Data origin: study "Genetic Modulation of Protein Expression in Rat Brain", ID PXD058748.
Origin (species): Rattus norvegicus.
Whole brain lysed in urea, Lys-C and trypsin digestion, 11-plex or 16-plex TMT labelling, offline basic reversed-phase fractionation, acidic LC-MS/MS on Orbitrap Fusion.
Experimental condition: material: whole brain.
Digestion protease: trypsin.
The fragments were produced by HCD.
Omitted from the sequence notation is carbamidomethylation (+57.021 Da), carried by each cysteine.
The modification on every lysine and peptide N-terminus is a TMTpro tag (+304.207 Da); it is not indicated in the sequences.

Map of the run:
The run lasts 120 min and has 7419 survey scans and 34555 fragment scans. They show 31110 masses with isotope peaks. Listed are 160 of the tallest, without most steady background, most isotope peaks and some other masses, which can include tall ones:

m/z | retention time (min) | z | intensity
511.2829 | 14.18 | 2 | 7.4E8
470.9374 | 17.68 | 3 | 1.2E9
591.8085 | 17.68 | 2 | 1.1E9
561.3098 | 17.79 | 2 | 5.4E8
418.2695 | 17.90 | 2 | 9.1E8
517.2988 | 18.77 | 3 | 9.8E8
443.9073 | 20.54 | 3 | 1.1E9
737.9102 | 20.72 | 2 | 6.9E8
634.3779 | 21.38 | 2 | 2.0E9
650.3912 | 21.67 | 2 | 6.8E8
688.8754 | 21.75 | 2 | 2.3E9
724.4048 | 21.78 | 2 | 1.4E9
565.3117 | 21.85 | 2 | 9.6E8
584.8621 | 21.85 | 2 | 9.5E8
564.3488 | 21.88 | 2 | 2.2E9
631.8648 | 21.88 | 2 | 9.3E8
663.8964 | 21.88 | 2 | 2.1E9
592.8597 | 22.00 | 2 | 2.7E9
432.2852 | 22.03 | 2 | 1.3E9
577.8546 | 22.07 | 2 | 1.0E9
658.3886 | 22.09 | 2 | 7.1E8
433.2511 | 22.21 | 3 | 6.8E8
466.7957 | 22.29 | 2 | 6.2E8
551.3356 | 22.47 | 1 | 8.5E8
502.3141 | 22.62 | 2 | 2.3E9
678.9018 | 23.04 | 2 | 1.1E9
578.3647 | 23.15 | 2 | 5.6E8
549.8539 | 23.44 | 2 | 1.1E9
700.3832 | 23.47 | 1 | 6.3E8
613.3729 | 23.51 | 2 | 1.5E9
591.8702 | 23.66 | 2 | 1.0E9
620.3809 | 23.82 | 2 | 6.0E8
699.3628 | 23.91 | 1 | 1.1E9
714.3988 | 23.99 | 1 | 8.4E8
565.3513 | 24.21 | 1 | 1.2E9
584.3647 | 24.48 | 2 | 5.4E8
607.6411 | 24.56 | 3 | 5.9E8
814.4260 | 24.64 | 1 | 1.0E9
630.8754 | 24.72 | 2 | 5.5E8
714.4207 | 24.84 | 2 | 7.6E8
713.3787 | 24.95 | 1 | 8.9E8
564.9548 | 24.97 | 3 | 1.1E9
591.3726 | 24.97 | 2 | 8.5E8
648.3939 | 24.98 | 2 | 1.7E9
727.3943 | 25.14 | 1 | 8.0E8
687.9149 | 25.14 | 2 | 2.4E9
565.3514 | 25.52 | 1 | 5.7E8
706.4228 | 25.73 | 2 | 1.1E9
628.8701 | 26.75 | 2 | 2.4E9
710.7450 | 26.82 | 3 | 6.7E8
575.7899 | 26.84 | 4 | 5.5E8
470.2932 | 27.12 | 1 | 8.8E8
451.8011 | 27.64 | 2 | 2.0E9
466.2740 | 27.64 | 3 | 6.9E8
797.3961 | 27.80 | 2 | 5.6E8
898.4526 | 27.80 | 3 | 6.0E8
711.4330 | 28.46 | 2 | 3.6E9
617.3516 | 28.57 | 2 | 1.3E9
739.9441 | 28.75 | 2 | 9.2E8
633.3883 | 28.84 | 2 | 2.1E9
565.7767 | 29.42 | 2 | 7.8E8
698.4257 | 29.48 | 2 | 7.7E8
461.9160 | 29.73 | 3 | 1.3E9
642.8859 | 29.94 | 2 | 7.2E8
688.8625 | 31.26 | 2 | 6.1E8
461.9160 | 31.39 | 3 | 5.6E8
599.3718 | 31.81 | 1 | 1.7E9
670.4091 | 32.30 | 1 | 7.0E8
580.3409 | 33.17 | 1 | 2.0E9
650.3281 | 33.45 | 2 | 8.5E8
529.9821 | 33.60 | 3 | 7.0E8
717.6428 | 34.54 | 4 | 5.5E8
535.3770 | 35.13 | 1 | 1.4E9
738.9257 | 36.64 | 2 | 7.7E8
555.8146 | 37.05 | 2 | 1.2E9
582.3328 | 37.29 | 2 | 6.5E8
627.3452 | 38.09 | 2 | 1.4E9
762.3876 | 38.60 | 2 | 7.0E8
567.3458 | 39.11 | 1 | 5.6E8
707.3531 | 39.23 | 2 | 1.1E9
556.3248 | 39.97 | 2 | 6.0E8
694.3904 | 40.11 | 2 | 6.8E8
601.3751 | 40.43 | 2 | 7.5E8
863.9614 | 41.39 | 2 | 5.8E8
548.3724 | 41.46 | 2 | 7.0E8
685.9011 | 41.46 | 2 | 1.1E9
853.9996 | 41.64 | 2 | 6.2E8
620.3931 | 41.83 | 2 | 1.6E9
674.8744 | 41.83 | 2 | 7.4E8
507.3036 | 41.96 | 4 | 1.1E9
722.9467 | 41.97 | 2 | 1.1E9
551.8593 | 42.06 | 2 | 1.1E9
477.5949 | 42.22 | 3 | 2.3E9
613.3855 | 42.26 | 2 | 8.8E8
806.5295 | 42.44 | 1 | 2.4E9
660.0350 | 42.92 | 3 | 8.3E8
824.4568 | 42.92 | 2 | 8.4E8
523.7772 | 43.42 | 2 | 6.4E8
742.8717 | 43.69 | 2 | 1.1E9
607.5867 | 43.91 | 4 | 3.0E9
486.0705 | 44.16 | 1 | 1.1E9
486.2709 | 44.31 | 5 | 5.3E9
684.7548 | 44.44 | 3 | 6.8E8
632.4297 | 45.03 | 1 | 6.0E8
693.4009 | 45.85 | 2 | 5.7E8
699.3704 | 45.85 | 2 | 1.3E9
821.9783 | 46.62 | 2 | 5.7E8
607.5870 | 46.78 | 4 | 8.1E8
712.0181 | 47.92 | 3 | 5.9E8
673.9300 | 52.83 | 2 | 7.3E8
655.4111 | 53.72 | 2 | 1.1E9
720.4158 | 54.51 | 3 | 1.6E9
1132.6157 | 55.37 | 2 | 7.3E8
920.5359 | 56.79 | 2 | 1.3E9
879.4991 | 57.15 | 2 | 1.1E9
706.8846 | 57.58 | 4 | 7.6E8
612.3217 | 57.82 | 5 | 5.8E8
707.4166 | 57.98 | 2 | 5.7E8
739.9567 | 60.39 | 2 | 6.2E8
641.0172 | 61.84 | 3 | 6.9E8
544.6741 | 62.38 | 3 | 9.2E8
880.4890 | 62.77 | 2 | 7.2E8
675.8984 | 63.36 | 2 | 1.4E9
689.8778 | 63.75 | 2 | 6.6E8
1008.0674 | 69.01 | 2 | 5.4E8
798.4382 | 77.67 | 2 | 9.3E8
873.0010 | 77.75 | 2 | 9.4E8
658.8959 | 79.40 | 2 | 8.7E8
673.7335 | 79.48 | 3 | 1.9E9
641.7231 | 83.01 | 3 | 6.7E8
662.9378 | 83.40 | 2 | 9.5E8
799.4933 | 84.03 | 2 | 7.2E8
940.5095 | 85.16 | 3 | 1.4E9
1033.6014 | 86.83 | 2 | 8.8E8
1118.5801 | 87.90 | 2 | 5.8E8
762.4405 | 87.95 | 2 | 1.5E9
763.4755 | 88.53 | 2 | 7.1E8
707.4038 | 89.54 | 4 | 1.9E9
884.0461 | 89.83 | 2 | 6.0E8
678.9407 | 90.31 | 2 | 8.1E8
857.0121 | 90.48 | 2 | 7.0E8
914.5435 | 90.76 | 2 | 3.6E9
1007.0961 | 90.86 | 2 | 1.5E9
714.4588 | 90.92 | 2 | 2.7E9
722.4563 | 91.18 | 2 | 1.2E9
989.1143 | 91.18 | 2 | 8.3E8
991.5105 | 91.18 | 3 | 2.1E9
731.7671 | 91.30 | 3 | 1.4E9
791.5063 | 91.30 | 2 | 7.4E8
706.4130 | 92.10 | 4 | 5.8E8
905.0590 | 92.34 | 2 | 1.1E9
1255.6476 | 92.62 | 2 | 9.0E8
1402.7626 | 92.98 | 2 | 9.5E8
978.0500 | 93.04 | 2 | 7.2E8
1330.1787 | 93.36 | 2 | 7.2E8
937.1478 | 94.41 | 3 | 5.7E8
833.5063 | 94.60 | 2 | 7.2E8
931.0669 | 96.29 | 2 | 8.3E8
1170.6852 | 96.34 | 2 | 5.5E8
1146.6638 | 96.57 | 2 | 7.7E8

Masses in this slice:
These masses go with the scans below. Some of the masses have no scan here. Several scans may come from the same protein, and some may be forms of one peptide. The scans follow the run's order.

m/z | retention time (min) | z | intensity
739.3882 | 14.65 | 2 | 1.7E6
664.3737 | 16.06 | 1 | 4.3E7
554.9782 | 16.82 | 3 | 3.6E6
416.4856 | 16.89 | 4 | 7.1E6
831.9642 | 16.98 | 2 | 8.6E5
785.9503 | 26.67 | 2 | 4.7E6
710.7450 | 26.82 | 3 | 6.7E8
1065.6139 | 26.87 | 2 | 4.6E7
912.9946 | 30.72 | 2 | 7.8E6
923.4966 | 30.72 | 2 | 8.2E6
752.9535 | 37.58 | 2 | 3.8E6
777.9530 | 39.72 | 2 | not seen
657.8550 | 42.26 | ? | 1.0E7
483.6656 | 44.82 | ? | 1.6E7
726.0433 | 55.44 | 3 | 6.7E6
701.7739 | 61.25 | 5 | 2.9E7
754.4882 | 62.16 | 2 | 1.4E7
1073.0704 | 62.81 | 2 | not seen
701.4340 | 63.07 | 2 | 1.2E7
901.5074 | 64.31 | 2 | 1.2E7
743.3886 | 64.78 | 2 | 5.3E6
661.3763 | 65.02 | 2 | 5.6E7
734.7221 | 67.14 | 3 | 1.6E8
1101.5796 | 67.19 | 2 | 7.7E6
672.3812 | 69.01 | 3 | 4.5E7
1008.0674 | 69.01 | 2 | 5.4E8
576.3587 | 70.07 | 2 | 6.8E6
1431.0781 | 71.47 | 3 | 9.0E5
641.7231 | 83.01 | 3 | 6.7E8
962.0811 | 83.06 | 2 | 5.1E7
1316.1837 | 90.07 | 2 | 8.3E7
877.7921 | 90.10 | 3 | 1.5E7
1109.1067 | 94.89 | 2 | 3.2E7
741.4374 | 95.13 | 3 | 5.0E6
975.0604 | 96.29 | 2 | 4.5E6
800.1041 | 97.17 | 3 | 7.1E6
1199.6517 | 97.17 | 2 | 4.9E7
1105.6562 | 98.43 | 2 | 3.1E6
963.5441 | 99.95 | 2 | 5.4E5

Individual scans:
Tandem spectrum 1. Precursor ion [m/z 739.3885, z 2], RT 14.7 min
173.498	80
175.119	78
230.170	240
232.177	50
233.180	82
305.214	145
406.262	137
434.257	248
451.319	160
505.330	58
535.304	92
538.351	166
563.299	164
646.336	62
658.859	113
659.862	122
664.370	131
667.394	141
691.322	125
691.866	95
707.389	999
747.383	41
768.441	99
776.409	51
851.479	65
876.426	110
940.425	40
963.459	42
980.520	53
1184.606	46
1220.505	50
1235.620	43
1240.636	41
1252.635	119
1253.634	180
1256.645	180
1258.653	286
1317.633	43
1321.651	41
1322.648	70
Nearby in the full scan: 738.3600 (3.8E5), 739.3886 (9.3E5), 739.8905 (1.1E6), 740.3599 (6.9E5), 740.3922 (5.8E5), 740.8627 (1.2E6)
Ion assignments:
305.214	whole tag
406.262	a1
434.257	b1
451.319	y1
535.304	a2
538.351	y2
563.299	b2
646.336	b3-CH4SO
667.394	y3
707.389	parent-CH4SO(2+)
747.383	b4-CH4SO
768.441	y4
851.479	y5-CH4SO
876.426	b5-CH4SO
940.425	b5
963.459	b6-CH4SO
980.520	y6-CH4SO
Shortlist:
* EEM(ox)TESK | 99%
Protein: U2 snRNP-associated SURP motif-containing protein (U2surp, A0A8I5ZXP5)

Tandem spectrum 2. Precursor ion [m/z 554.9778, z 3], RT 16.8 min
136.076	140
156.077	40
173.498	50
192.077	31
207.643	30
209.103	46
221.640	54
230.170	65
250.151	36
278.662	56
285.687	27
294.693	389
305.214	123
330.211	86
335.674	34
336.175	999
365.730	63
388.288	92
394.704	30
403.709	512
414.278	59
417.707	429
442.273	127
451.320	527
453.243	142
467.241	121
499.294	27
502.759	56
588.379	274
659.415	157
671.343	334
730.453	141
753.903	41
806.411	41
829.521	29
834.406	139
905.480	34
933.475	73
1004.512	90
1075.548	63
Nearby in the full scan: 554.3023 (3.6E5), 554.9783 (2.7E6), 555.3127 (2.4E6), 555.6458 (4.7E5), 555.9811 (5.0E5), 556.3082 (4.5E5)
Ion assignments:
136.076	imm Y
209.103	int(AH)
221.640	b1(2+)
250.151	b2(2+)
278.662	b3(2+)
294.693	y2(2+)
305.214	whole tag
330.211	y3(2+)
336.175	b4(2+)
365.730	y4(2+)
414.278	a1
417.707	b5(2+)
442.273	b1
451.320	y1
467.241	b6(2+)
499.294	b2
502.759	b7(2+)
588.379	y2
659.415	y3
671.343	b4
730.453	y4
806.411	a5
829.521	y5
834.406	b5
905.480	a6
933.475	b6
1004.512	b7
1075.548	b8
Shortlist:
* HGGDYVAAHK | 99%
Protein: Protein OSCP1 (Oscp1, Q4QQS3)

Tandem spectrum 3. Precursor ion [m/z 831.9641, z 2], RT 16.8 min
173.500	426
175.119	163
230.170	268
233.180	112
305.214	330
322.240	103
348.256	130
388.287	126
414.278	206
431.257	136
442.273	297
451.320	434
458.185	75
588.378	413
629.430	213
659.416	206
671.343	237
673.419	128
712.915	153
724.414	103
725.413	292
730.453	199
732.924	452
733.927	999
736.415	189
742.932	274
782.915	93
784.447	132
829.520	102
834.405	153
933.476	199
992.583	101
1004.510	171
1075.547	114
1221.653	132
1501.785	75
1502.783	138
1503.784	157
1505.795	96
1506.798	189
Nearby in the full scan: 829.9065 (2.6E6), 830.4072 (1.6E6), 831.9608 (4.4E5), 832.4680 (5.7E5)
Same neutral mass as scan 2, at another charge and at about the same time. Recurring here: scan 2's b6, b7, b8, y1, y2, y3, y4 and y5.
Ion assignments:
305.214	whole tag
414.278	a1
442.273	b1
451.320	y1
588.378	y2
659.416	y3
671.343	b4
730.453	y4
829.520	y5
834.405	b5
933.476	b6
992.583	y6
1004.510	b7
1075.547	b8
1221.653	y9
Shortlist:
* HGGDYVAAHK | 99%
Protein: Protein OSCP1 (Oscp1, Q4QQS3)

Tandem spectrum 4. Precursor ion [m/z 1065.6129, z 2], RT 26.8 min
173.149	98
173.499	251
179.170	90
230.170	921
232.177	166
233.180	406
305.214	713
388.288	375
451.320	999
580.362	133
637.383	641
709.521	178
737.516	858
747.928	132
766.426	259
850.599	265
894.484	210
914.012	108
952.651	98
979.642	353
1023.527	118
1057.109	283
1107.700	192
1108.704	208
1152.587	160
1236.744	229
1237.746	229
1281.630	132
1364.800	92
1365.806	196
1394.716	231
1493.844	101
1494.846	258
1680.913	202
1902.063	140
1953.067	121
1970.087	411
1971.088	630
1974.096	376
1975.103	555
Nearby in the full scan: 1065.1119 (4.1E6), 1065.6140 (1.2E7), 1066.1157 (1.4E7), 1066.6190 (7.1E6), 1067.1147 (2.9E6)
Ion assignments:
305.214	whole tag
451.320	y1
580.362	y2
637.383	y3
709.521	a1
737.516	b1
766.426	y4
850.599	b2
894.484	y5
979.642	b3
1023.527	y6
1057.109	parent-NH3(2+)
1107.700	b4
1108.704	b4 iso1
1236.744	b5
1237.746	b5 iso1
1364.800	b6
1493.844	b7
Shortlist:
* KLEQEQEGEK | 99%
Protein: Beta-adducin (Add2, Q05764)

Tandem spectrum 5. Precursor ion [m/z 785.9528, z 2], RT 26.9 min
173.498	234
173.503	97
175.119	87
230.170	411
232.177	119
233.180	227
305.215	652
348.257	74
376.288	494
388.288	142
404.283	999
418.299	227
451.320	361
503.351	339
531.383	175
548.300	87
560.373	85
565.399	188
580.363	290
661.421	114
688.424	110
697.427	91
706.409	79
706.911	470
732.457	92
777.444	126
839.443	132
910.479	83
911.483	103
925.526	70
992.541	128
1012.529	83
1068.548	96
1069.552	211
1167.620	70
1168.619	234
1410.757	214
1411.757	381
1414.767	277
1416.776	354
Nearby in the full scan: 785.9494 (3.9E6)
Ion assignments:
305.215	whole tag
376.288	a1
404.283	b1
451.320	y1
503.351	b2
560.373	b3
580.363	y2
661.421	b4
732.457	b5
777.444	parent-NH3(2+)
839.443	y5
910.479	y6
1068.548	y8
1167.620	y9
Shortlist:
* VVGTAGSDEK | 99%
Protein: Prostaglandin reductase 1 (Ptgr1, P97584)

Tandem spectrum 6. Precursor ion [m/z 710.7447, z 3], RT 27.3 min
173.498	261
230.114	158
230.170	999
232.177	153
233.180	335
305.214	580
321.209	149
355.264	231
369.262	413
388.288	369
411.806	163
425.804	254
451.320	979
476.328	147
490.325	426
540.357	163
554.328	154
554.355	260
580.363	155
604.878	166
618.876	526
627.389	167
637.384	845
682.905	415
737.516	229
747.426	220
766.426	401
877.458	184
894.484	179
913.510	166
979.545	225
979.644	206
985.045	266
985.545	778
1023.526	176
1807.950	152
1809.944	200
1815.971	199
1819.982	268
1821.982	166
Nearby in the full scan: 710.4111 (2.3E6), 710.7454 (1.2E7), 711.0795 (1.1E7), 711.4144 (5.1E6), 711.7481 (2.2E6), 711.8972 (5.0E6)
Same neutral mass as scan 4, in a different charge state and at about the same time. Shared peaks include that scan's b1, b3, y1, y2, y3, y4, y5 and y6.
Ion assignments:
305.214	whole tag
369.262	b1(2+)
425.804	b2(2+)
451.320	y1
490.325	b3(2+)
554.355	b4(2+)
580.363	y2
618.876	b5(2+)
637.384	y3
682.905	b6(2+)
737.516	b1
747.426	b7(2+)
766.426	y4
877.458	y5-NH3
894.484	y5
979.644	b3
1023.526	y6
Shortlist:
* KLEQEQEGEK | 99%
Protein: Beta-adducin (Add2, Q05764)

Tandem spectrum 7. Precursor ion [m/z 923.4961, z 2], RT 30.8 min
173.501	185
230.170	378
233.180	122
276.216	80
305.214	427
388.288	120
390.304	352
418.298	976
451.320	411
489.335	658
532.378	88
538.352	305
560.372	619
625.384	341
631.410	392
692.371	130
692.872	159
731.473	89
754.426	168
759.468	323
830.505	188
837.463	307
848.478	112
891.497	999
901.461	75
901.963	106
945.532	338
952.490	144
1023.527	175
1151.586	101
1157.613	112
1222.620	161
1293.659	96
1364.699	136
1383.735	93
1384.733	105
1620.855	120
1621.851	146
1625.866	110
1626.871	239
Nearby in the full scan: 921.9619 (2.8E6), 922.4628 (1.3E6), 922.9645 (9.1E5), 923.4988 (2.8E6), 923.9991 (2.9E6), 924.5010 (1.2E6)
Ion assignments:
305.214	whole tag
390.304	a1
418.298	b1
451.320	y1
489.335	b2
532.378	a3
538.352	y2
560.372	b3
625.384	y3
631.410	b4
731.473	a5
754.426	y4
759.468	b5
830.505	b6
837.463	y5-CH4SO
891.497	parent-CH4SO(2+)
901.461	y5
945.532	b7
952.490	y6-CH4SO
1023.527	y7-CH4SO
1151.586	y8-CH4SO
1157.613	b9-CH4SO
1222.620	y9-CH4SO
1293.659	y10-CH4SO
1364.699	y11-CH4SO
Shortlist:
* LAAAQADM(ox)ESSK | 99%
Protein: Guanylate kinase (Guk1, A6HEY0)

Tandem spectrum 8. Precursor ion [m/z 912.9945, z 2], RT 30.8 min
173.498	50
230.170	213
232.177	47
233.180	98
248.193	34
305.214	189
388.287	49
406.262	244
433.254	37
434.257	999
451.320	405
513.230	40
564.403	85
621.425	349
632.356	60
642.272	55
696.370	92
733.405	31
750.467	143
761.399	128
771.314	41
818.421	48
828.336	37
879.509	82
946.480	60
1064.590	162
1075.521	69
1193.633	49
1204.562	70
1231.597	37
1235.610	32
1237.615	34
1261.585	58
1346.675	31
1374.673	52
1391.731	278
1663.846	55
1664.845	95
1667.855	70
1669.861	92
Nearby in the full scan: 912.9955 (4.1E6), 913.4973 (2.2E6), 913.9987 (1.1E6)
Ion assignments:
305.214	whole tag
406.262	a1
434.257	b1
451.320	y1
513.230	int(PTEGQ)
564.403	y2
621.425	y3
632.356	b3
642.272	int(PTEGQE)
696.370	y10(2+)
733.405	a4
750.467	y4
761.399	b4
818.421	b5
879.509	y5
946.480	b6
1064.590	y7
1075.521	b7
1193.633	y8
1204.562	b8
1261.585	b9
1346.675	a10
1374.673	b10
1391.731	y10
Shortlist:
* EPTEGQEEGLK | 99%
Protein: SWI/SNF related, matrix associated, actin dependent regulator of chromatin, subfamily c, member 2 (Smarcc2, D4A510)

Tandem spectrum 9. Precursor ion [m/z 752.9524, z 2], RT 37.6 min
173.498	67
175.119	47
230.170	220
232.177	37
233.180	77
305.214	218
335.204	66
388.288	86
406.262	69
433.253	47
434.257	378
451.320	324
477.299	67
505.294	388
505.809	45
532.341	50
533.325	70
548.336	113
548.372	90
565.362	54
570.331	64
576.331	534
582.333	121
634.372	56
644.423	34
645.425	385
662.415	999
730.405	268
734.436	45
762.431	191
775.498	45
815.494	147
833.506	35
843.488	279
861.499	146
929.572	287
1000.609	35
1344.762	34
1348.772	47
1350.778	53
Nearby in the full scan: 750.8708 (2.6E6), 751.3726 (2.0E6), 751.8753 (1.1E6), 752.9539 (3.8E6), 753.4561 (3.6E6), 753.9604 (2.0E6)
Ion assignments:
305.214	whole tag
406.262	a1
434.257	b1
451.320	y1
477.299	a2
505.294	b2
548.336	a3
565.362	y2
576.331	b3
662.415	y3
730.405	b5
775.498	y4
815.494	y5-NH3
843.488	b6
929.572	y6
1000.609	y7
Shortlist:
* EAAPGIPNK | 99%
Protein: AT-rich interactive domain-containing protein 2 (Arid2, D3ZJU0)

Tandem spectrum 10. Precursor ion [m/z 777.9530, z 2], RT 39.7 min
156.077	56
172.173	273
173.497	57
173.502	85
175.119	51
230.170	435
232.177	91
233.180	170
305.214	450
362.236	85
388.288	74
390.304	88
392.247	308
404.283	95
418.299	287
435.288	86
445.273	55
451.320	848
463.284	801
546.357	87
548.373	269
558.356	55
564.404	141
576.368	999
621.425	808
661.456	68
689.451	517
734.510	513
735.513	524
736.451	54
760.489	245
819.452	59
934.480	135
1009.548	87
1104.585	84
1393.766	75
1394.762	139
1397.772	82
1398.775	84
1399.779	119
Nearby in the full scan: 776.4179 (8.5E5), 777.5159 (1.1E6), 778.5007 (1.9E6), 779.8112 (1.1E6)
Ion assignments:
305.214	whole tag
390.304	a1
418.299	b1
451.320	y1
546.357	b2
564.404	y2
621.425	y3
736.451	y4
819.452	b5
934.480	b6
1009.548	y7
1104.585	b8
Shortlist:
* LQGSEDGLK | 99%
Protein: RUN and FYVE domain containing 2 (Rufy2, A0A0G2K4D6)

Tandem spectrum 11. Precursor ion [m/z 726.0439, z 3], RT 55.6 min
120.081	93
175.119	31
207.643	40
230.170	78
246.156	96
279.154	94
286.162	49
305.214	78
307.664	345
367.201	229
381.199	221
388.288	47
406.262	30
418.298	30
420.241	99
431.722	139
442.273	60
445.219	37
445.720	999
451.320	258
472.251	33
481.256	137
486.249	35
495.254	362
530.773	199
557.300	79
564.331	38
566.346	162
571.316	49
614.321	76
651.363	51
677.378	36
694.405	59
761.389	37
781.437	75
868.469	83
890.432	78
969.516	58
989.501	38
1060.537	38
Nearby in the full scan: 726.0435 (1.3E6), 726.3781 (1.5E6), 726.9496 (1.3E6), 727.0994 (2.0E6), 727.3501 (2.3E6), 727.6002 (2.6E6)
Ion assignments:
120.081	imm F
279.154	b2(2+)
305.214	whole tag
307.664	b3(2+)
381.199	b4(2+)
420.241	b1
445.720	b5(2+)
451.320	y1
486.249	b6-H2O(2+)
495.254	b6(2+)
530.773	b7(2+)
557.300	b2
566.346	y2
614.321	b3
677.378	y3-NH3
694.405	y3
761.389	b4
781.437	y4
868.469	y5
890.432	b5
969.516	y6
989.501	b6
1060.537	b7
Shortlist:
* DHGFEVAFTSSQDK | 99%
Protein: Caspase-9 (Casp9, A0A9K3Y7W8)

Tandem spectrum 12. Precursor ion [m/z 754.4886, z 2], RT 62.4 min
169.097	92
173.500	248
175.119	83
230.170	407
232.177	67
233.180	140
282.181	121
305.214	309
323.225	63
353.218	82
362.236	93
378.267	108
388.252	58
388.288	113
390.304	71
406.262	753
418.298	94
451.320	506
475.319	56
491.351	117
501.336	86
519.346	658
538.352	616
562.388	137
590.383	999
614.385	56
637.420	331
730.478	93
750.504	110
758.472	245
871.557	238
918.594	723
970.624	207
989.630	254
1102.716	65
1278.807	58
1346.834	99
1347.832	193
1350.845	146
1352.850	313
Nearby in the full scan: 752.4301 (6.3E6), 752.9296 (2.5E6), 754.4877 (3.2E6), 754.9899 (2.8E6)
Ion assignments:
169.097	int(AP)
282.181	int(IAP)
305.214	whole tag
353.218	int(IAPA)
378.267	a1
406.262	b1
451.320	y1
491.351	a2
501.336	b2-H2O
519.346	b2
538.352	y2
562.388	a3
590.383	b3
637.420	y3
730.478	a5
750.504	y4
758.472	b5
871.557	b6
918.594	y6
970.624	b7
989.630	y7
1102.716	y8
Shortlist:
* TIAPALVSK | 99%
Protein: Alpha-enolase (Eno1, P04764)

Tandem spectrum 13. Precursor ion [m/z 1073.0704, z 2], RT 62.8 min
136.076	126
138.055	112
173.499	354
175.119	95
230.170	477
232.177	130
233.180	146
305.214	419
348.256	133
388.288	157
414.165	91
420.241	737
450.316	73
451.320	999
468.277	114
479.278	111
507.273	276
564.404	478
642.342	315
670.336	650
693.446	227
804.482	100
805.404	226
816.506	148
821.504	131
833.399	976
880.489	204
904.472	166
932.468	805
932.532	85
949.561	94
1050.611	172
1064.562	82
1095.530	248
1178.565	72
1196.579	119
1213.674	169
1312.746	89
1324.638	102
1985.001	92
Ion assignments:
136.076	imm Y
305.214	whole tag
414.165	int(SYY)
420.241	b1
451.320	y1
479.278	a2
507.273	b2
564.404	y2
642.342	a3
670.336	b3
693.446	y3
804.482	y4-NH3
805.404	a4
821.504	y4
833.399	b4
904.472	a5
932.468	b5
932.532	y5-NH3
949.561	y5
1050.611	y6
1064.562	parent-NH3(2+)
1095.530	b6
1178.565	b7-H2O
1196.579	b7
1213.674	y7
1312.746	y8
1324.638	b8
Shortlist:
* DSYYVYTQQELK | 99%
Protein: Dedicator of cytokinesis 5 (Dock5, A0A8I5ZK89)

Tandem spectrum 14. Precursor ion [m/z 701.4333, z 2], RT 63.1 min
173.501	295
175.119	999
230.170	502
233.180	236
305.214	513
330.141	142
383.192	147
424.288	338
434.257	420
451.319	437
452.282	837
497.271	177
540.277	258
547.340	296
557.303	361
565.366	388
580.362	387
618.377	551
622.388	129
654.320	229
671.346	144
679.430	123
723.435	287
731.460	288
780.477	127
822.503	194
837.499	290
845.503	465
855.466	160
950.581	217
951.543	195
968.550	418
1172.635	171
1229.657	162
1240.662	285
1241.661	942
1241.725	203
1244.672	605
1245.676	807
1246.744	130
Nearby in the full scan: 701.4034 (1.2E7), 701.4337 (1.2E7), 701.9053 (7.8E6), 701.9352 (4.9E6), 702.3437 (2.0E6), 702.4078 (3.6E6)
Ion assignments:
305.214	whole tag
424.288	a1
451.319	y1
452.282	b1
565.366	b2
580.362	y2
622.388	b3
679.430	y3
723.435	b4
780.477	y4
822.503	b5
837.499	y5
950.581	y6
951.543	b6
Shortlist:
* FLGTVEK | 99%
Protein: Cold shock domain-containing protein E1 (Csde1, P18395)

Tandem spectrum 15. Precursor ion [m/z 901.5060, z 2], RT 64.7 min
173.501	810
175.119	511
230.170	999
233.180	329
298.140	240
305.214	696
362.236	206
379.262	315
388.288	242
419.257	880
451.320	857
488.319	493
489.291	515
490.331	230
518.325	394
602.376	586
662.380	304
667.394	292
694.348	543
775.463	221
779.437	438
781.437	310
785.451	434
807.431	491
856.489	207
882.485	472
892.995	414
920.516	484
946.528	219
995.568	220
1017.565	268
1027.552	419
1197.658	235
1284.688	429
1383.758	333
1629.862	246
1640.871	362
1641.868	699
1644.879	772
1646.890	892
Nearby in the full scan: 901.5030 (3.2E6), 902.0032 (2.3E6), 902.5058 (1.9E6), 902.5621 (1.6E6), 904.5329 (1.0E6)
Ion assignments:
175.119	y1
298.140	int(PAE)
305.214	whole tag
419.257	b1
488.319	y4
490.331	a2
518.325	b2
662.380	b4
775.463	b5
785.451	y7
856.489	y8
892.995	parent-NH3(2+)
946.528	b7
1017.565	b8
1027.552	y10
1197.658	y12
1284.688	y13
1383.758	y14
Shortlist:
* NVSGIGNAPAELSLR | 99%
Protein: GPRIN family member 3 (Gprin3, A0ABK0LZG4)

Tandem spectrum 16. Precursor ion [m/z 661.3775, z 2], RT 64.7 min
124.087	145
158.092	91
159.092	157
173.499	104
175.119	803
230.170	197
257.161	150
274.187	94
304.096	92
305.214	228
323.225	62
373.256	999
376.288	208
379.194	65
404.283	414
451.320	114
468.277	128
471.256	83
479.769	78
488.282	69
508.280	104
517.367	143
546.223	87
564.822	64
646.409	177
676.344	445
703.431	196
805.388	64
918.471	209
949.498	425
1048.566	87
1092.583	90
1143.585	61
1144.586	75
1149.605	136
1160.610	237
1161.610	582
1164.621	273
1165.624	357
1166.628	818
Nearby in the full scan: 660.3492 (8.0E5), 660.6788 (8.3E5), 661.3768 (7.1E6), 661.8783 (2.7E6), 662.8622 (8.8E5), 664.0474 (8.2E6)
Ion assignments:
158.092	y1-NH3
175.119	y1
257.161	y2-NH3
274.187	y2
304.096	int(GMD)
305.214	whole tag
373.256	y3
376.288	a1
404.283	b1
471.256	y4-NH3
488.282	y4
517.367	b2
646.409	b3
676.344	y6
703.431	b4
805.388	y7
918.471	y8
949.498	b6
1048.566	b7
Shortlist:
* VLEGMDVVR | 99%
Protein: Peptidyl-prolyl cis-trans isomerase B (Ppib, P24368)

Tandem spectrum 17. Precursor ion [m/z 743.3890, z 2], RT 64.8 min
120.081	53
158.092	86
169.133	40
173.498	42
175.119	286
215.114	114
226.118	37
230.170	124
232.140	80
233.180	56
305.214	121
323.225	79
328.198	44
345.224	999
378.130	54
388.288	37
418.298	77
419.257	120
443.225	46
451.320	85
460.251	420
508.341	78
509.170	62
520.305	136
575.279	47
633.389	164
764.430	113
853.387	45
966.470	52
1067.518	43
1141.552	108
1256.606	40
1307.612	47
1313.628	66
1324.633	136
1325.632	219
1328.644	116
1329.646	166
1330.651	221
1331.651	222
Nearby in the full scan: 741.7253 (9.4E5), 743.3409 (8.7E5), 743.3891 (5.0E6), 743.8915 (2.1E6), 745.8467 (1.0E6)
Ion assignments:
120.081	imm F
158.092	y1-NH3
175.119	y1
215.114	y2-NH3
232.140	y2
305.214	whole tag
328.198	y3-NH3
345.224	y3
378.130	int(FDD)
419.257	b1
443.225	y4-NH3
460.251	y4
509.170	int(MFDD)
520.305	b2
575.279	y5
633.389	b3
764.430	b4
853.387	y7
966.470	y8
1067.518	y9
1141.552	b7
Shortlist:
* NTIMFDDIGR | 99%
Protein: Ubiquitin-like domain-containing CTD phosphatase 1 (Ublcp1, Q5FWT7)

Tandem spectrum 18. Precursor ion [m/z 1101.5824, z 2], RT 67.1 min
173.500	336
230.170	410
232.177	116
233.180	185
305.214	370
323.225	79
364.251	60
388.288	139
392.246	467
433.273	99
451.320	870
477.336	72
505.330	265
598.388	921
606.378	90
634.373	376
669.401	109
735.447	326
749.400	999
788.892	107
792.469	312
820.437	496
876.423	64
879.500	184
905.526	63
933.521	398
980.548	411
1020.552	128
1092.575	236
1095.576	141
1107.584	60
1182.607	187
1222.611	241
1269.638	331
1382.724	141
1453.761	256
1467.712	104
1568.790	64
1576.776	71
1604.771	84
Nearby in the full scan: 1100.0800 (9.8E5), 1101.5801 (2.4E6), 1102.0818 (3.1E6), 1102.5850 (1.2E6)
Ion assignments:
305.214	whole tag
364.251	a1
392.246	b1
451.320	y1
477.336	a2
505.330	b2
598.388	y2
606.378	a3
634.373	b3
735.447	y3
749.400	b4
792.469	y4
820.437	b5
876.423	b14(2+)
879.500	y5
905.526	a6
933.521	b6
980.548	y6
1020.552	b7
1092.575	parent-H2O(2+)
1095.576	y7
1107.584	b8
1182.607	y8
1222.611	b9
1269.638	y9
1382.724	y10
1453.761	y11
1467.712	b12
1568.790	y12
1576.776	a13
1604.771	b13
Shortlist:
* SLEDALSSDTSGHFK | 99%
Protein: Annexin (rCG_33456, A6HEK4)

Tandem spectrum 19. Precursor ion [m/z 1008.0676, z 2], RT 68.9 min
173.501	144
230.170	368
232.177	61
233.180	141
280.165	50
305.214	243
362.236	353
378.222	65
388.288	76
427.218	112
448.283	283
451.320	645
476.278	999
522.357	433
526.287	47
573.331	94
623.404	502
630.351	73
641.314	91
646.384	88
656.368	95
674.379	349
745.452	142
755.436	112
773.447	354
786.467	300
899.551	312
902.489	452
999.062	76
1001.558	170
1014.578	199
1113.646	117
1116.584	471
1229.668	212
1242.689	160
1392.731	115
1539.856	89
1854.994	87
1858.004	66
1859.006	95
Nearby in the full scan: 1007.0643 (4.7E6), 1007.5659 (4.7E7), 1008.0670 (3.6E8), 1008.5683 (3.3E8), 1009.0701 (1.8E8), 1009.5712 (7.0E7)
Ion assignments:
305.214	whole tag
362.236	b1
427.218	int(PTVE)
448.283	a2
451.320	y1
476.278	b2
522.357	y2
526.287	int(PTVEV)
573.331	b3
623.404	y3
641.314	int(PTVEVD)
646.384	a4
656.368	b4-H2O
674.379	b4
745.452	a5
755.436	b5-H2O
773.447	b5
786.467	y4
899.551	y5
902.489	b6
999.062	parent-H2O(2+)
1001.558	b7
1014.578	y6
1113.646	y7
1116.584	b8
1229.668	b9
1242.689	y8
1392.731	b10
1539.856	y11
Shortlist:
* GNPTVEVDLYTAK | 99%
Protein: Alpha-enolase (Eno1, P04764)

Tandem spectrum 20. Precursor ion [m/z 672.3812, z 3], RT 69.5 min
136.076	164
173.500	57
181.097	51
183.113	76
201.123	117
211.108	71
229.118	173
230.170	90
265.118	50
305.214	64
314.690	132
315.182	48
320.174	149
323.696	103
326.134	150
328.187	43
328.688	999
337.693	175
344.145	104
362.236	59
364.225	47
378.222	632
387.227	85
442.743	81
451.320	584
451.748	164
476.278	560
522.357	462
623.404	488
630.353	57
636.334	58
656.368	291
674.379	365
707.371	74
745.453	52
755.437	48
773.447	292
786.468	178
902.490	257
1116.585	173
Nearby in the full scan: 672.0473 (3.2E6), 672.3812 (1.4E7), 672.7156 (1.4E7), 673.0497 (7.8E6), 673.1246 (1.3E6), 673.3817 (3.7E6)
Same neutral mass as scan 19, at another charge. Recurring here: scan 19's b4, b5, b6, b8, y1, y2, y3 and y4.
Ion assignments:
136.076	imm Y
183.113	int(TV-H2O)
201.123	int(TV)
211.108	int(VE-H2O)
229.118	int(VE)
265.118	int(YT)
305.214	whole tag
326.134	int(EVD-H2O)
328.187	int(VEV)
344.145	int(EVD)
362.236	b1
451.320	y1
476.278	b2
522.357	y2
623.404	y3
656.368	b4-H2O
674.379	b4
745.453	a5
755.437	b5-H2O
773.447	b5
786.468	y4
902.490	b6
1116.585	b8
Shortlist:
* GNPTVEVDLYTAK | 99%
Protein: Alpha-enolase (Eno1, P04764)

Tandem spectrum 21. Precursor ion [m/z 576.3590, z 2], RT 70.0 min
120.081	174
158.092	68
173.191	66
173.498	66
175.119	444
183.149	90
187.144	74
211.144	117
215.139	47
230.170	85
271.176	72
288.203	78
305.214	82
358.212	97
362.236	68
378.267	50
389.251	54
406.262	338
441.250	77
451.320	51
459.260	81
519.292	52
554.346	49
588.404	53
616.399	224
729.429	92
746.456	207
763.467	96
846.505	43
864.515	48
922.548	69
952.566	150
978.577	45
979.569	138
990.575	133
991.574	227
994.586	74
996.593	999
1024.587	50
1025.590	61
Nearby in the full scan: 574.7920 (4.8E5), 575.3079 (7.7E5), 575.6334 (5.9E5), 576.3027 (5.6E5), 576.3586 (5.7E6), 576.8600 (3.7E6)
Ion assignments:
120.081	imm F
158.092	y1-NH3
175.119	y1
183.149	int(LP-CO)
187.144	int(TL-CO)
211.144	int(LP)
215.139	int(TL)
271.176	y2-NH3
288.203	y2
305.214	whole tag
358.212	int(LPF)
378.267	a1
389.251	y3
406.262	b1
459.260	int(LPFT)
519.292	y4-NH3
588.404	a3
616.399	b3
729.429	y6-NH3
746.456	y6
763.467	b4
846.505	b5-H2O
864.515	b5
Shortlist:
* TLPFTLR | 70%
Protein: Stonin-2 (Ston2, D4AB66), if the peptide is right

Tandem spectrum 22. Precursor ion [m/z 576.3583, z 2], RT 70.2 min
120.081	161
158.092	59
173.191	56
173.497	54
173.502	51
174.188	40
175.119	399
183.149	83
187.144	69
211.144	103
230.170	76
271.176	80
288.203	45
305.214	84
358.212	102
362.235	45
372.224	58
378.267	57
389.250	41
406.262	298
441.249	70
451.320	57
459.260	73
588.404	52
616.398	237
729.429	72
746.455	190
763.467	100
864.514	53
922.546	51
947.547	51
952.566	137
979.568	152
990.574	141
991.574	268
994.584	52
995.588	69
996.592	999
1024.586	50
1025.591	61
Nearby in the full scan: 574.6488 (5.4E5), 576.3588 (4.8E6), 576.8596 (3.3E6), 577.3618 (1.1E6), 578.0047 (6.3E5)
Ion assignments:
120.081	imm F
158.092	y1-NH3
175.119	y1
271.176	y2-NH3
288.203	y2
305.214	whole tag
358.212	int(LPF)
372.224	y3-NH3
378.267	a1
389.250	y3
406.262	b1
459.260	int(LPFT)
588.404	a3
616.398	b3
729.429	y6-NH3
746.455	y6
763.467	b4
864.514	b5
Shortlist:
* TLPFTLR | 70%
Protein: Stonin-2 (Ston2, D4AB66), if the peptide is right

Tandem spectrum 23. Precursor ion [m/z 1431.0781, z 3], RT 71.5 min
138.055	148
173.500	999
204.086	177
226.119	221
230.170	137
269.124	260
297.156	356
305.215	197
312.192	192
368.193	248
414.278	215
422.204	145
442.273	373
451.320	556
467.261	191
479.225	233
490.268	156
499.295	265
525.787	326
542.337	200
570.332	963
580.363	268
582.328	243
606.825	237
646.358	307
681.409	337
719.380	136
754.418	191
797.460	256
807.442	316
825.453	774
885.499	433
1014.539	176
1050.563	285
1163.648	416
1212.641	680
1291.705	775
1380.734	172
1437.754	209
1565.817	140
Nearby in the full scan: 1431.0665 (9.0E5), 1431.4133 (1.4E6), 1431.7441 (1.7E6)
Ion assignments:
226.119	int(QP)
269.124	int(PGN)
297.156	int(PAQ)
305.215	whole tag
312.192	int(PLT)
368.193	int(PGNV)
414.278	a1
442.273	b1
451.320	y1
467.261	int(PGALQ)
490.268	b8(2+)
499.295	b2
525.787	b9(2+)
542.337	a3
570.332	b3
580.363	y2
582.328	b10(2+)
606.825	y8(2+)
646.358	b11(2+)
681.409	y3
719.380	y11(2+)
754.418	b5
797.460	a6
807.442	b6-H2O
825.453	b6
885.499	y5
1014.539	y6
1050.563	b9
1163.648	b10
1212.641	y8
1291.705	b11
1380.734	y10
1437.754	y11
1565.817	y13
Shortlist:
* HGAPSAPGALQPLTSSSAGPAQPGNVAGAGPAPTEGFTEK | 90%
Protein: Zinc finger, SWIM-type containing 8 (Zswim8, A0A8I6B124)

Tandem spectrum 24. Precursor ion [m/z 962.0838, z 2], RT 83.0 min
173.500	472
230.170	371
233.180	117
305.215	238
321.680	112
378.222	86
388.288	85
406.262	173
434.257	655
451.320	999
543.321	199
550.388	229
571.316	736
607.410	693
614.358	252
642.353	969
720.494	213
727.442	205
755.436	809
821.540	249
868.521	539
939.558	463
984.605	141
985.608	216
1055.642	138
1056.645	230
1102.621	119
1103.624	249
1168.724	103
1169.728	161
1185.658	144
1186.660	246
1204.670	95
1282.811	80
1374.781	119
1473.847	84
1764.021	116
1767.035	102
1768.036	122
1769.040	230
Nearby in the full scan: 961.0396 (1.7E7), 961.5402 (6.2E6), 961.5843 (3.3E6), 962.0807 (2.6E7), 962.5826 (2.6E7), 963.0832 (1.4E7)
Ion assignments:
305.215	whole tag
406.262	a1
434.257	b1
451.320	y1
543.321	a2
550.388	y2
571.316	b2
607.410	y3
614.358	a3
642.353	b3
720.494	y4
727.442	a4
755.436	b4
821.540	y5
868.521	b5
939.558	b6
984.605	y6
1055.642	y7
1102.621	b7
1168.724	y8
1185.658	b8-H2O
Shortlist:
* EHALLAYTLGVK | 99%
Protein: Elongation factor 1-alpha 2 (Eef1a2, P62632) (or a close relative)

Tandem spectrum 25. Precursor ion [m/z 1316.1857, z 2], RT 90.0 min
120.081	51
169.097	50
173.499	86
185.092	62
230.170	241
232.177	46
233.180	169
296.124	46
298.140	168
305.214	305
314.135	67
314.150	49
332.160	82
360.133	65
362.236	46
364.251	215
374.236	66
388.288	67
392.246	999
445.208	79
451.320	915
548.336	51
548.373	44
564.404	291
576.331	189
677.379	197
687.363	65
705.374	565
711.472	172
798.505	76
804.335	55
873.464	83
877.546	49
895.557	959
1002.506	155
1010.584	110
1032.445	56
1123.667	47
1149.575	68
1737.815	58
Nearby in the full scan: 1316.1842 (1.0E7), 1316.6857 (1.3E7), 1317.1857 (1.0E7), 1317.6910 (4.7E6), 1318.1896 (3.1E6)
Ion assignments:
120.081	imm F
169.097	int(PA)
185.092	int(PS)
296.124	int(PSE-H2O)
298.140	int(EPA)
305.214	whole tag
314.135	int(PSE)
314.150	int(PSF-H2O)
332.160	int(PSF)
360.133	int(CAQ)
364.251	a1
392.246	b1
445.208	int(PAEF)
451.320	y1
548.336	a3
564.404	y2
576.331	b3
677.379	a4
687.363	b4-H2O
705.374	b4
711.472	y3
798.505	y4
873.464	b6
877.546	y5-H2O
895.557	y5
1002.506	b7
1010.584	y6
1123.667	y7
1149.575	b8
Shortlist:
* SPSEPAEFCAQLDPSFIK | 99%
Protein: 3-mercaptopyruvate sulfurtransferase (Mpst, P97532)

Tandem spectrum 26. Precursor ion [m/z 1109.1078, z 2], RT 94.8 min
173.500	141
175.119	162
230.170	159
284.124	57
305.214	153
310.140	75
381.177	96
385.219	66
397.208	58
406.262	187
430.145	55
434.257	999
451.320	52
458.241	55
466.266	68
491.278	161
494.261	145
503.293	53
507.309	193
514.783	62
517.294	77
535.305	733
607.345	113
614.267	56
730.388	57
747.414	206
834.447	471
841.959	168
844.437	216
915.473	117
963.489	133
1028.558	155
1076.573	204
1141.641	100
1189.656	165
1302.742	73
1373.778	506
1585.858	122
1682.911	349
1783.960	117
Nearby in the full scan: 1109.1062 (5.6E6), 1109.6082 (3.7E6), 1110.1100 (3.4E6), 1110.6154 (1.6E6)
Ion assignments:
175.119	y1
284.124	int(PDA)
305.214	whole tag
310.140	int(PPD)
381.177	int(PPDA)
385.219	y3-NH3
397.208	int(PDAL)
406.262	a1
434.257	b1
494.261	int(PPDAL)
503.293	y4
507.309	a2
517.294	b2-H2O
535.305	b2
607.345	int(PPDALI)
730.388	y6-NH3
747.414	y6
834.447	y7
841.959	y15(2+)
844.437	b5
915.473	b6
963.489	y8
1028.558	b7
1076.573	y9
1141.641	b8
1189.656	y10
1302.742	y11
1373.778	y12
1585.858	y14
1682.911	y15
1783.960	y16
Shortlist:
* ETPPDALILESPFTNIR | 99%
Protein: Lysophosphatidylserine lipase ABHD12 (Abhd12, Q6AYT7)

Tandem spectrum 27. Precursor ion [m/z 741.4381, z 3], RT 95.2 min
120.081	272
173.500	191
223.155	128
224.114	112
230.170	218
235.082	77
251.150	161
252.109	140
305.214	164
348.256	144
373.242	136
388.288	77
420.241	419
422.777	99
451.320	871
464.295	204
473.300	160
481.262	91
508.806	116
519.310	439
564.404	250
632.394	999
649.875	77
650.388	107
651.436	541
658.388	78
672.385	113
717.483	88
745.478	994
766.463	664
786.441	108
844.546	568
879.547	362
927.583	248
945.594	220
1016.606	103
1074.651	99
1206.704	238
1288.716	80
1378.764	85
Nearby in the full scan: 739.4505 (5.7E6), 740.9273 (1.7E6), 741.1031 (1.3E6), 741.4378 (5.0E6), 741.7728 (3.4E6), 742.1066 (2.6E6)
Ion assignments:
120.081	imm F
223.155	int(HL-CO)
224.114	int(NH-CO)
251.150	int(HL)
252.109	int(NH)
305.214	whole tag
420.241	b1
451.320	y1
508.806	y6(2+)
519.310	b2
564.404	y2
632.394	b3
651.436	y3
672.385	b9(2+)
717.483	a4
745.478	b4
766.463	y4
786.441	b11(2+)
844.546	b5
879.547	y5
927.583	b6-H2O
945.594	b6
1016.606	y6
1074.651	b7-H2O
1206.704	b8
1378.764	y9
Shortlist:
* DVLLVTFNHLDSIK | 99%
Protein: Protein OSCP1 (Oscp1, Q4QQS3)

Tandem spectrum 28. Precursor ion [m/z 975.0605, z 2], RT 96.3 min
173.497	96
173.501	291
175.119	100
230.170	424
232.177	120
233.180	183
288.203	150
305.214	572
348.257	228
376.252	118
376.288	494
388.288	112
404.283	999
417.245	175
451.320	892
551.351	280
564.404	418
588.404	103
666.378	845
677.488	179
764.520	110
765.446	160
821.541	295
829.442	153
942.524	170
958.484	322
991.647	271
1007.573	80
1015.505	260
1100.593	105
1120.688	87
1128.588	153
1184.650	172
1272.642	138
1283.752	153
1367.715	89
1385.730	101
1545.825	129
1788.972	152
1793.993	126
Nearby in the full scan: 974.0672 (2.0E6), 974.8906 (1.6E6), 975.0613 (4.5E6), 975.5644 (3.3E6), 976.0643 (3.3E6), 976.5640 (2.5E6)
Ion assignments:
305.214	whole tag
376.288	a1
404.283	b1
451.320	y1
551.351	b2
564.404	y2
666.378	b3
677.488	y3
764.520	y4
821.541	y5
829.442	b4
958.484	b5
991.647	y7
1015.505	b6
1100.593	a7
1120.688	y8
1128.588	b7
1272.642	b9
1283.752	y9
1367.715	b10-H2O
1385.730	b10
Shortlist:
* VFDYEGLGSLLK | 99%
Protein: Dedicator of cytokinesis 5 (Dock5, A0A8I5ZK89)

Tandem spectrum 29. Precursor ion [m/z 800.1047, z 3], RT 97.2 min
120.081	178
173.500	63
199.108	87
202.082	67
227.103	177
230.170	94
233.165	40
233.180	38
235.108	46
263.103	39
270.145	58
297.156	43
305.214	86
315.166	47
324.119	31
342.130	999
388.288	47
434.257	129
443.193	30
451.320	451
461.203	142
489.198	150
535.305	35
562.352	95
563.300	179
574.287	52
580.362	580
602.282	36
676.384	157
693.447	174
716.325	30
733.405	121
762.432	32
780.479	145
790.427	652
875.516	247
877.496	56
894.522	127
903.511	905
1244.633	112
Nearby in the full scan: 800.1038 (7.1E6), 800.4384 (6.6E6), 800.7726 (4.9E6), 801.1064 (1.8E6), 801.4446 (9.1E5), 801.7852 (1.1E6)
Ion assignments:
120.081	imm F
199.108	int(PE-CO)
202.082	int(NS)
227.103	int(PE)
235.108	int(DF-CO)
263.103	int(DF)
297.156	int(LNS-H2O)
305.214	whole tag
315.166	int(LNS)
324.119	int(PED-H2O)
342.130	int(PED)
434.257	b1
451.320	y1
489.198	int(PEDF)
535.305	a2
562.352	y2-H2O
563.300	b2
580.362	y2
602.282	int(PEDFL)
676.384	b3
693.447	y3
716.325	int(PEDFLN)
733.405	b4
762.432	a5
780.479	y4
790.427	b5
875.516	a6
877.496	y5-NH3
894.522	y5
903.511	b6
1244.633	b9
Shortlist:
* EELGGLPEDFLNSLEK | 99%
Protein: Thimet oligopeptidase (Thop1, P24155)

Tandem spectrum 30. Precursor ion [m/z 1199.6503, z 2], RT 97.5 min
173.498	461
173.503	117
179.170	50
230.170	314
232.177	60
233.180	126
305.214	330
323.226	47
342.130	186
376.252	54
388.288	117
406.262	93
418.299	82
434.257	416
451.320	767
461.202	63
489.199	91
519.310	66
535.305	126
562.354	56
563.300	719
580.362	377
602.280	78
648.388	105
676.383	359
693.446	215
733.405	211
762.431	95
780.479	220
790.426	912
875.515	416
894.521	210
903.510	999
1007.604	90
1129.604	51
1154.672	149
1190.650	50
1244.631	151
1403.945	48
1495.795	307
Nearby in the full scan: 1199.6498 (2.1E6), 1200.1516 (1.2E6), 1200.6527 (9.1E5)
The same neutral mass as scan 29, in a different charge state and at about the same time. The peaks in common include scan 29's b5, b6, b9, y1, y2, y3, y4 and y5.
Ion assignments:
305.214	whole tag
342.130	int(PED)
406.262	a1
434.257	b1
451.320	y1
489.199	int(PEDF)
535.305	a2
562.354	y2-H2O
563.300	b2
580.362	y2
602.280	int(PEDFL)
648.388	a3
676.383	b3
693.446	y3
733.405	b4
762.431	a5
780.479	y4
790.426	b5
875.515	a6
894.521	y5
903.510	b6
1007.604	y6
1129.604	b8
1154.672	y7
1190.650	parent-H2O(2+)
1244.631	b9
1495.795	y10
Shortlist:
* EELGGLPEDFLNSLEK | 99%
Protein: Thimet oligopeptidase (Thop1, P24155)

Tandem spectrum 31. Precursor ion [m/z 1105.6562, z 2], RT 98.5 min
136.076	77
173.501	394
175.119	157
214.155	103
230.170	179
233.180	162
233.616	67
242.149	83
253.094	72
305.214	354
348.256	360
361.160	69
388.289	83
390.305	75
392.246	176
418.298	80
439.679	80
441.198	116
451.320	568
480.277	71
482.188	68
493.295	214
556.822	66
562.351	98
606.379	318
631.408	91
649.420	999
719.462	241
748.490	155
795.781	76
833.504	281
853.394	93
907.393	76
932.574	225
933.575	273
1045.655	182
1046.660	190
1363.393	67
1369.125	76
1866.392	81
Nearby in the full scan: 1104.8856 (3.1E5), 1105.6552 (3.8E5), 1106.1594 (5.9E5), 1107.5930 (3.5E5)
Ion assignments:
305.214	whole tag
392.246	b1
451.320	y1
493.295	b2
606.379	b3
631.408	y3-H2O
649.420	y3
719.462	b4
748.490	y4
833.504	b5
932.574	b6
1045.655	b7
1046.660	b7 iso1
Shortlist:
* STLLNVLSGLCVPTK | 99%
Protein: ATP-binding cassette, subfamily A (ABC1), member 8a (Abca8a, D3ZCF8)

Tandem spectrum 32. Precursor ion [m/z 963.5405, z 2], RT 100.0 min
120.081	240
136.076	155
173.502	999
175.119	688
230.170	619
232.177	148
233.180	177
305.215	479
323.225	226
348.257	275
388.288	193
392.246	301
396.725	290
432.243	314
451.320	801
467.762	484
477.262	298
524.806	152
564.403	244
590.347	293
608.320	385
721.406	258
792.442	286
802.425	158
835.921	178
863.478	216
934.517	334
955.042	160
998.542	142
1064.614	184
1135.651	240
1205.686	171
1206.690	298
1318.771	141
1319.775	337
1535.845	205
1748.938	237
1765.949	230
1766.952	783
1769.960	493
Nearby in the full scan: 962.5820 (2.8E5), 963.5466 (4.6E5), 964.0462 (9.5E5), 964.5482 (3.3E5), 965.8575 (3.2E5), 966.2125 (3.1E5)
Ion assignments:
136.076	imm Y
175.119	y1
305.215	whole tag
392.246	b1
608.320	b3
721.406	b4
792.442	b5
863.478	b6
934.517	b7
1205.686	y11
1318.771	y12
Shortlist:
* SSELAAALLSVYLER | 90%
Protein: Extended synaptotagmin-1 (Esyt1, Q9Z1X1)

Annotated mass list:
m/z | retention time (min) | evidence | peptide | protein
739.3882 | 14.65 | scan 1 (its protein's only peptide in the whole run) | EEM(ox)TESK | U2surp (rests on one peptide)
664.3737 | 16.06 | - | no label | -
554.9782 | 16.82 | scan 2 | HGGDYVAAHK | Oscp1
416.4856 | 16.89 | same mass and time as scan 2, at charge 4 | HGGDYVAAHK | Oscp1
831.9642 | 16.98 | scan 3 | HGGDYVAAHK | Oscp1
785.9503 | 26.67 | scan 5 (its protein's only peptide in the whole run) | VVGTAGSDEK | Ptgr1 (rests on one peptide)
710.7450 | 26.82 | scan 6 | KLEQEQEGEK | Add2
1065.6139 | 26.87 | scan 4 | KLEQEQEGEK | Add2
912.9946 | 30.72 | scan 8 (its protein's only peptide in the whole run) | EPTEGQEEGLK | Smarcc2 (rests on one peptide)
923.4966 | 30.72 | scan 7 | LAAAQADM(ox)ESSK | Guk1
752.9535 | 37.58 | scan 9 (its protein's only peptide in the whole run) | EAAPGIPNK | Arid2 (rests on one peptide)
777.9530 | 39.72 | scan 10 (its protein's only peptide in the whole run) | LQGSEDGLK | Rufy2 (rests on one peptide)
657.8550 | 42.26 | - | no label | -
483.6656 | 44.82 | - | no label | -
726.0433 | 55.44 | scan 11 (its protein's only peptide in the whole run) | DHGFEVAFTSSQDK | Casp9 (rests on one peptide)
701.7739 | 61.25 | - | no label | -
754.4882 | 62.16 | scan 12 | TIAPALVSK | Eno1
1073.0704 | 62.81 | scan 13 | DSYYVYTQQELK | Dock5
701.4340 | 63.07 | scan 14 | FLGTVEK | Csde1
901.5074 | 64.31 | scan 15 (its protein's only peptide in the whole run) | NVSGIGNAPAELSLR | Gprin3 (rests on one peptide)
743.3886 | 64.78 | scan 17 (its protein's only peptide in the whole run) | NTIMFDDIGR | Ublcp1 (rests on one peptide)
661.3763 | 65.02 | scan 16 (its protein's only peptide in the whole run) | VLEGMDVVR | Ppib (rests on one peptide)
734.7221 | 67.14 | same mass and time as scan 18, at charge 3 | SLEDALSSDTSGHFK | Annexin (A6HEK4)
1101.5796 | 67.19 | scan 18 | SLEDALSSDTSGHFK | Annexin (A6HEK4)
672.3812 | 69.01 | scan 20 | GNPTVEVDLYTAK | Eno1
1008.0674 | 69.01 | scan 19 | GNPTVEVDLYTAK | Eno1
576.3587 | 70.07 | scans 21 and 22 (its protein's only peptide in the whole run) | TLPFTLR (uncertain) | Ston2, if the peptide is right (rests on one peptide)
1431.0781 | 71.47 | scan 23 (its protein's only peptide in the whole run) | HGAPSAPGALQPLTSSSAGPAQPGNVAGAGPAPTEGFTEK | Zswim8 (rests on one peptide)
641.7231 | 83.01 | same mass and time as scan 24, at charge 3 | EHALLAYTLGVK | Eef1a2 (or a close relative)
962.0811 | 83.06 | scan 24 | EHALLAYTLGVK | Eef1a2 (or a close relative)
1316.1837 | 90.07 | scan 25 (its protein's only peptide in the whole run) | SPSEPAEFCAQLDPSFIK | Mpst (rests on one peptide)
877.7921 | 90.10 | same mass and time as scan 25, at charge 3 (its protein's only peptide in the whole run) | SPSEPAEFCAQLDPSFIK | Mpst (rests on one peptide)
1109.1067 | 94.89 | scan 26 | ETPPDALILESPFTNIR | Abhd12
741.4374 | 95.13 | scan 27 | DVLLVTFNHLDSIK | Oscp1
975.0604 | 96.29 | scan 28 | VFDYEGLGSLLK | Dock5
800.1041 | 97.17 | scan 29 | EELGGLPEDFLNSLEK | Thop1
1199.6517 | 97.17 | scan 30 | EELGGLPEDFLNSLEK | Thop1
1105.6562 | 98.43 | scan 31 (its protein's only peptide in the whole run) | STLLNVLSGLCVPTK | Abca8a (rests on one peptide)
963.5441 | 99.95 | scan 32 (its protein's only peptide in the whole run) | SSELAAALLSVYLER | Esyt1 (rests on one peptide)

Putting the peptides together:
- Scans 2, 3 and 27: 2 peptides of Protein OSCP1 (Oscp1, Q4QQS3). These scans cover residues 110-123 and 223-232 of its 379 residues.
- Scans 12, 19 and 20: 2 peptides of Alpha-enolase (Eno1, P04764). These scans cover residues 16-28 and 72-80 of its 434 residues.
- Scans 13 and 28: 2 peptides of Dedicator of cytokinesis 5 (Dock5, A0A8I5ZK89). These scans cover residues 1286-1297 and 1332-1343 of its 1868 residues.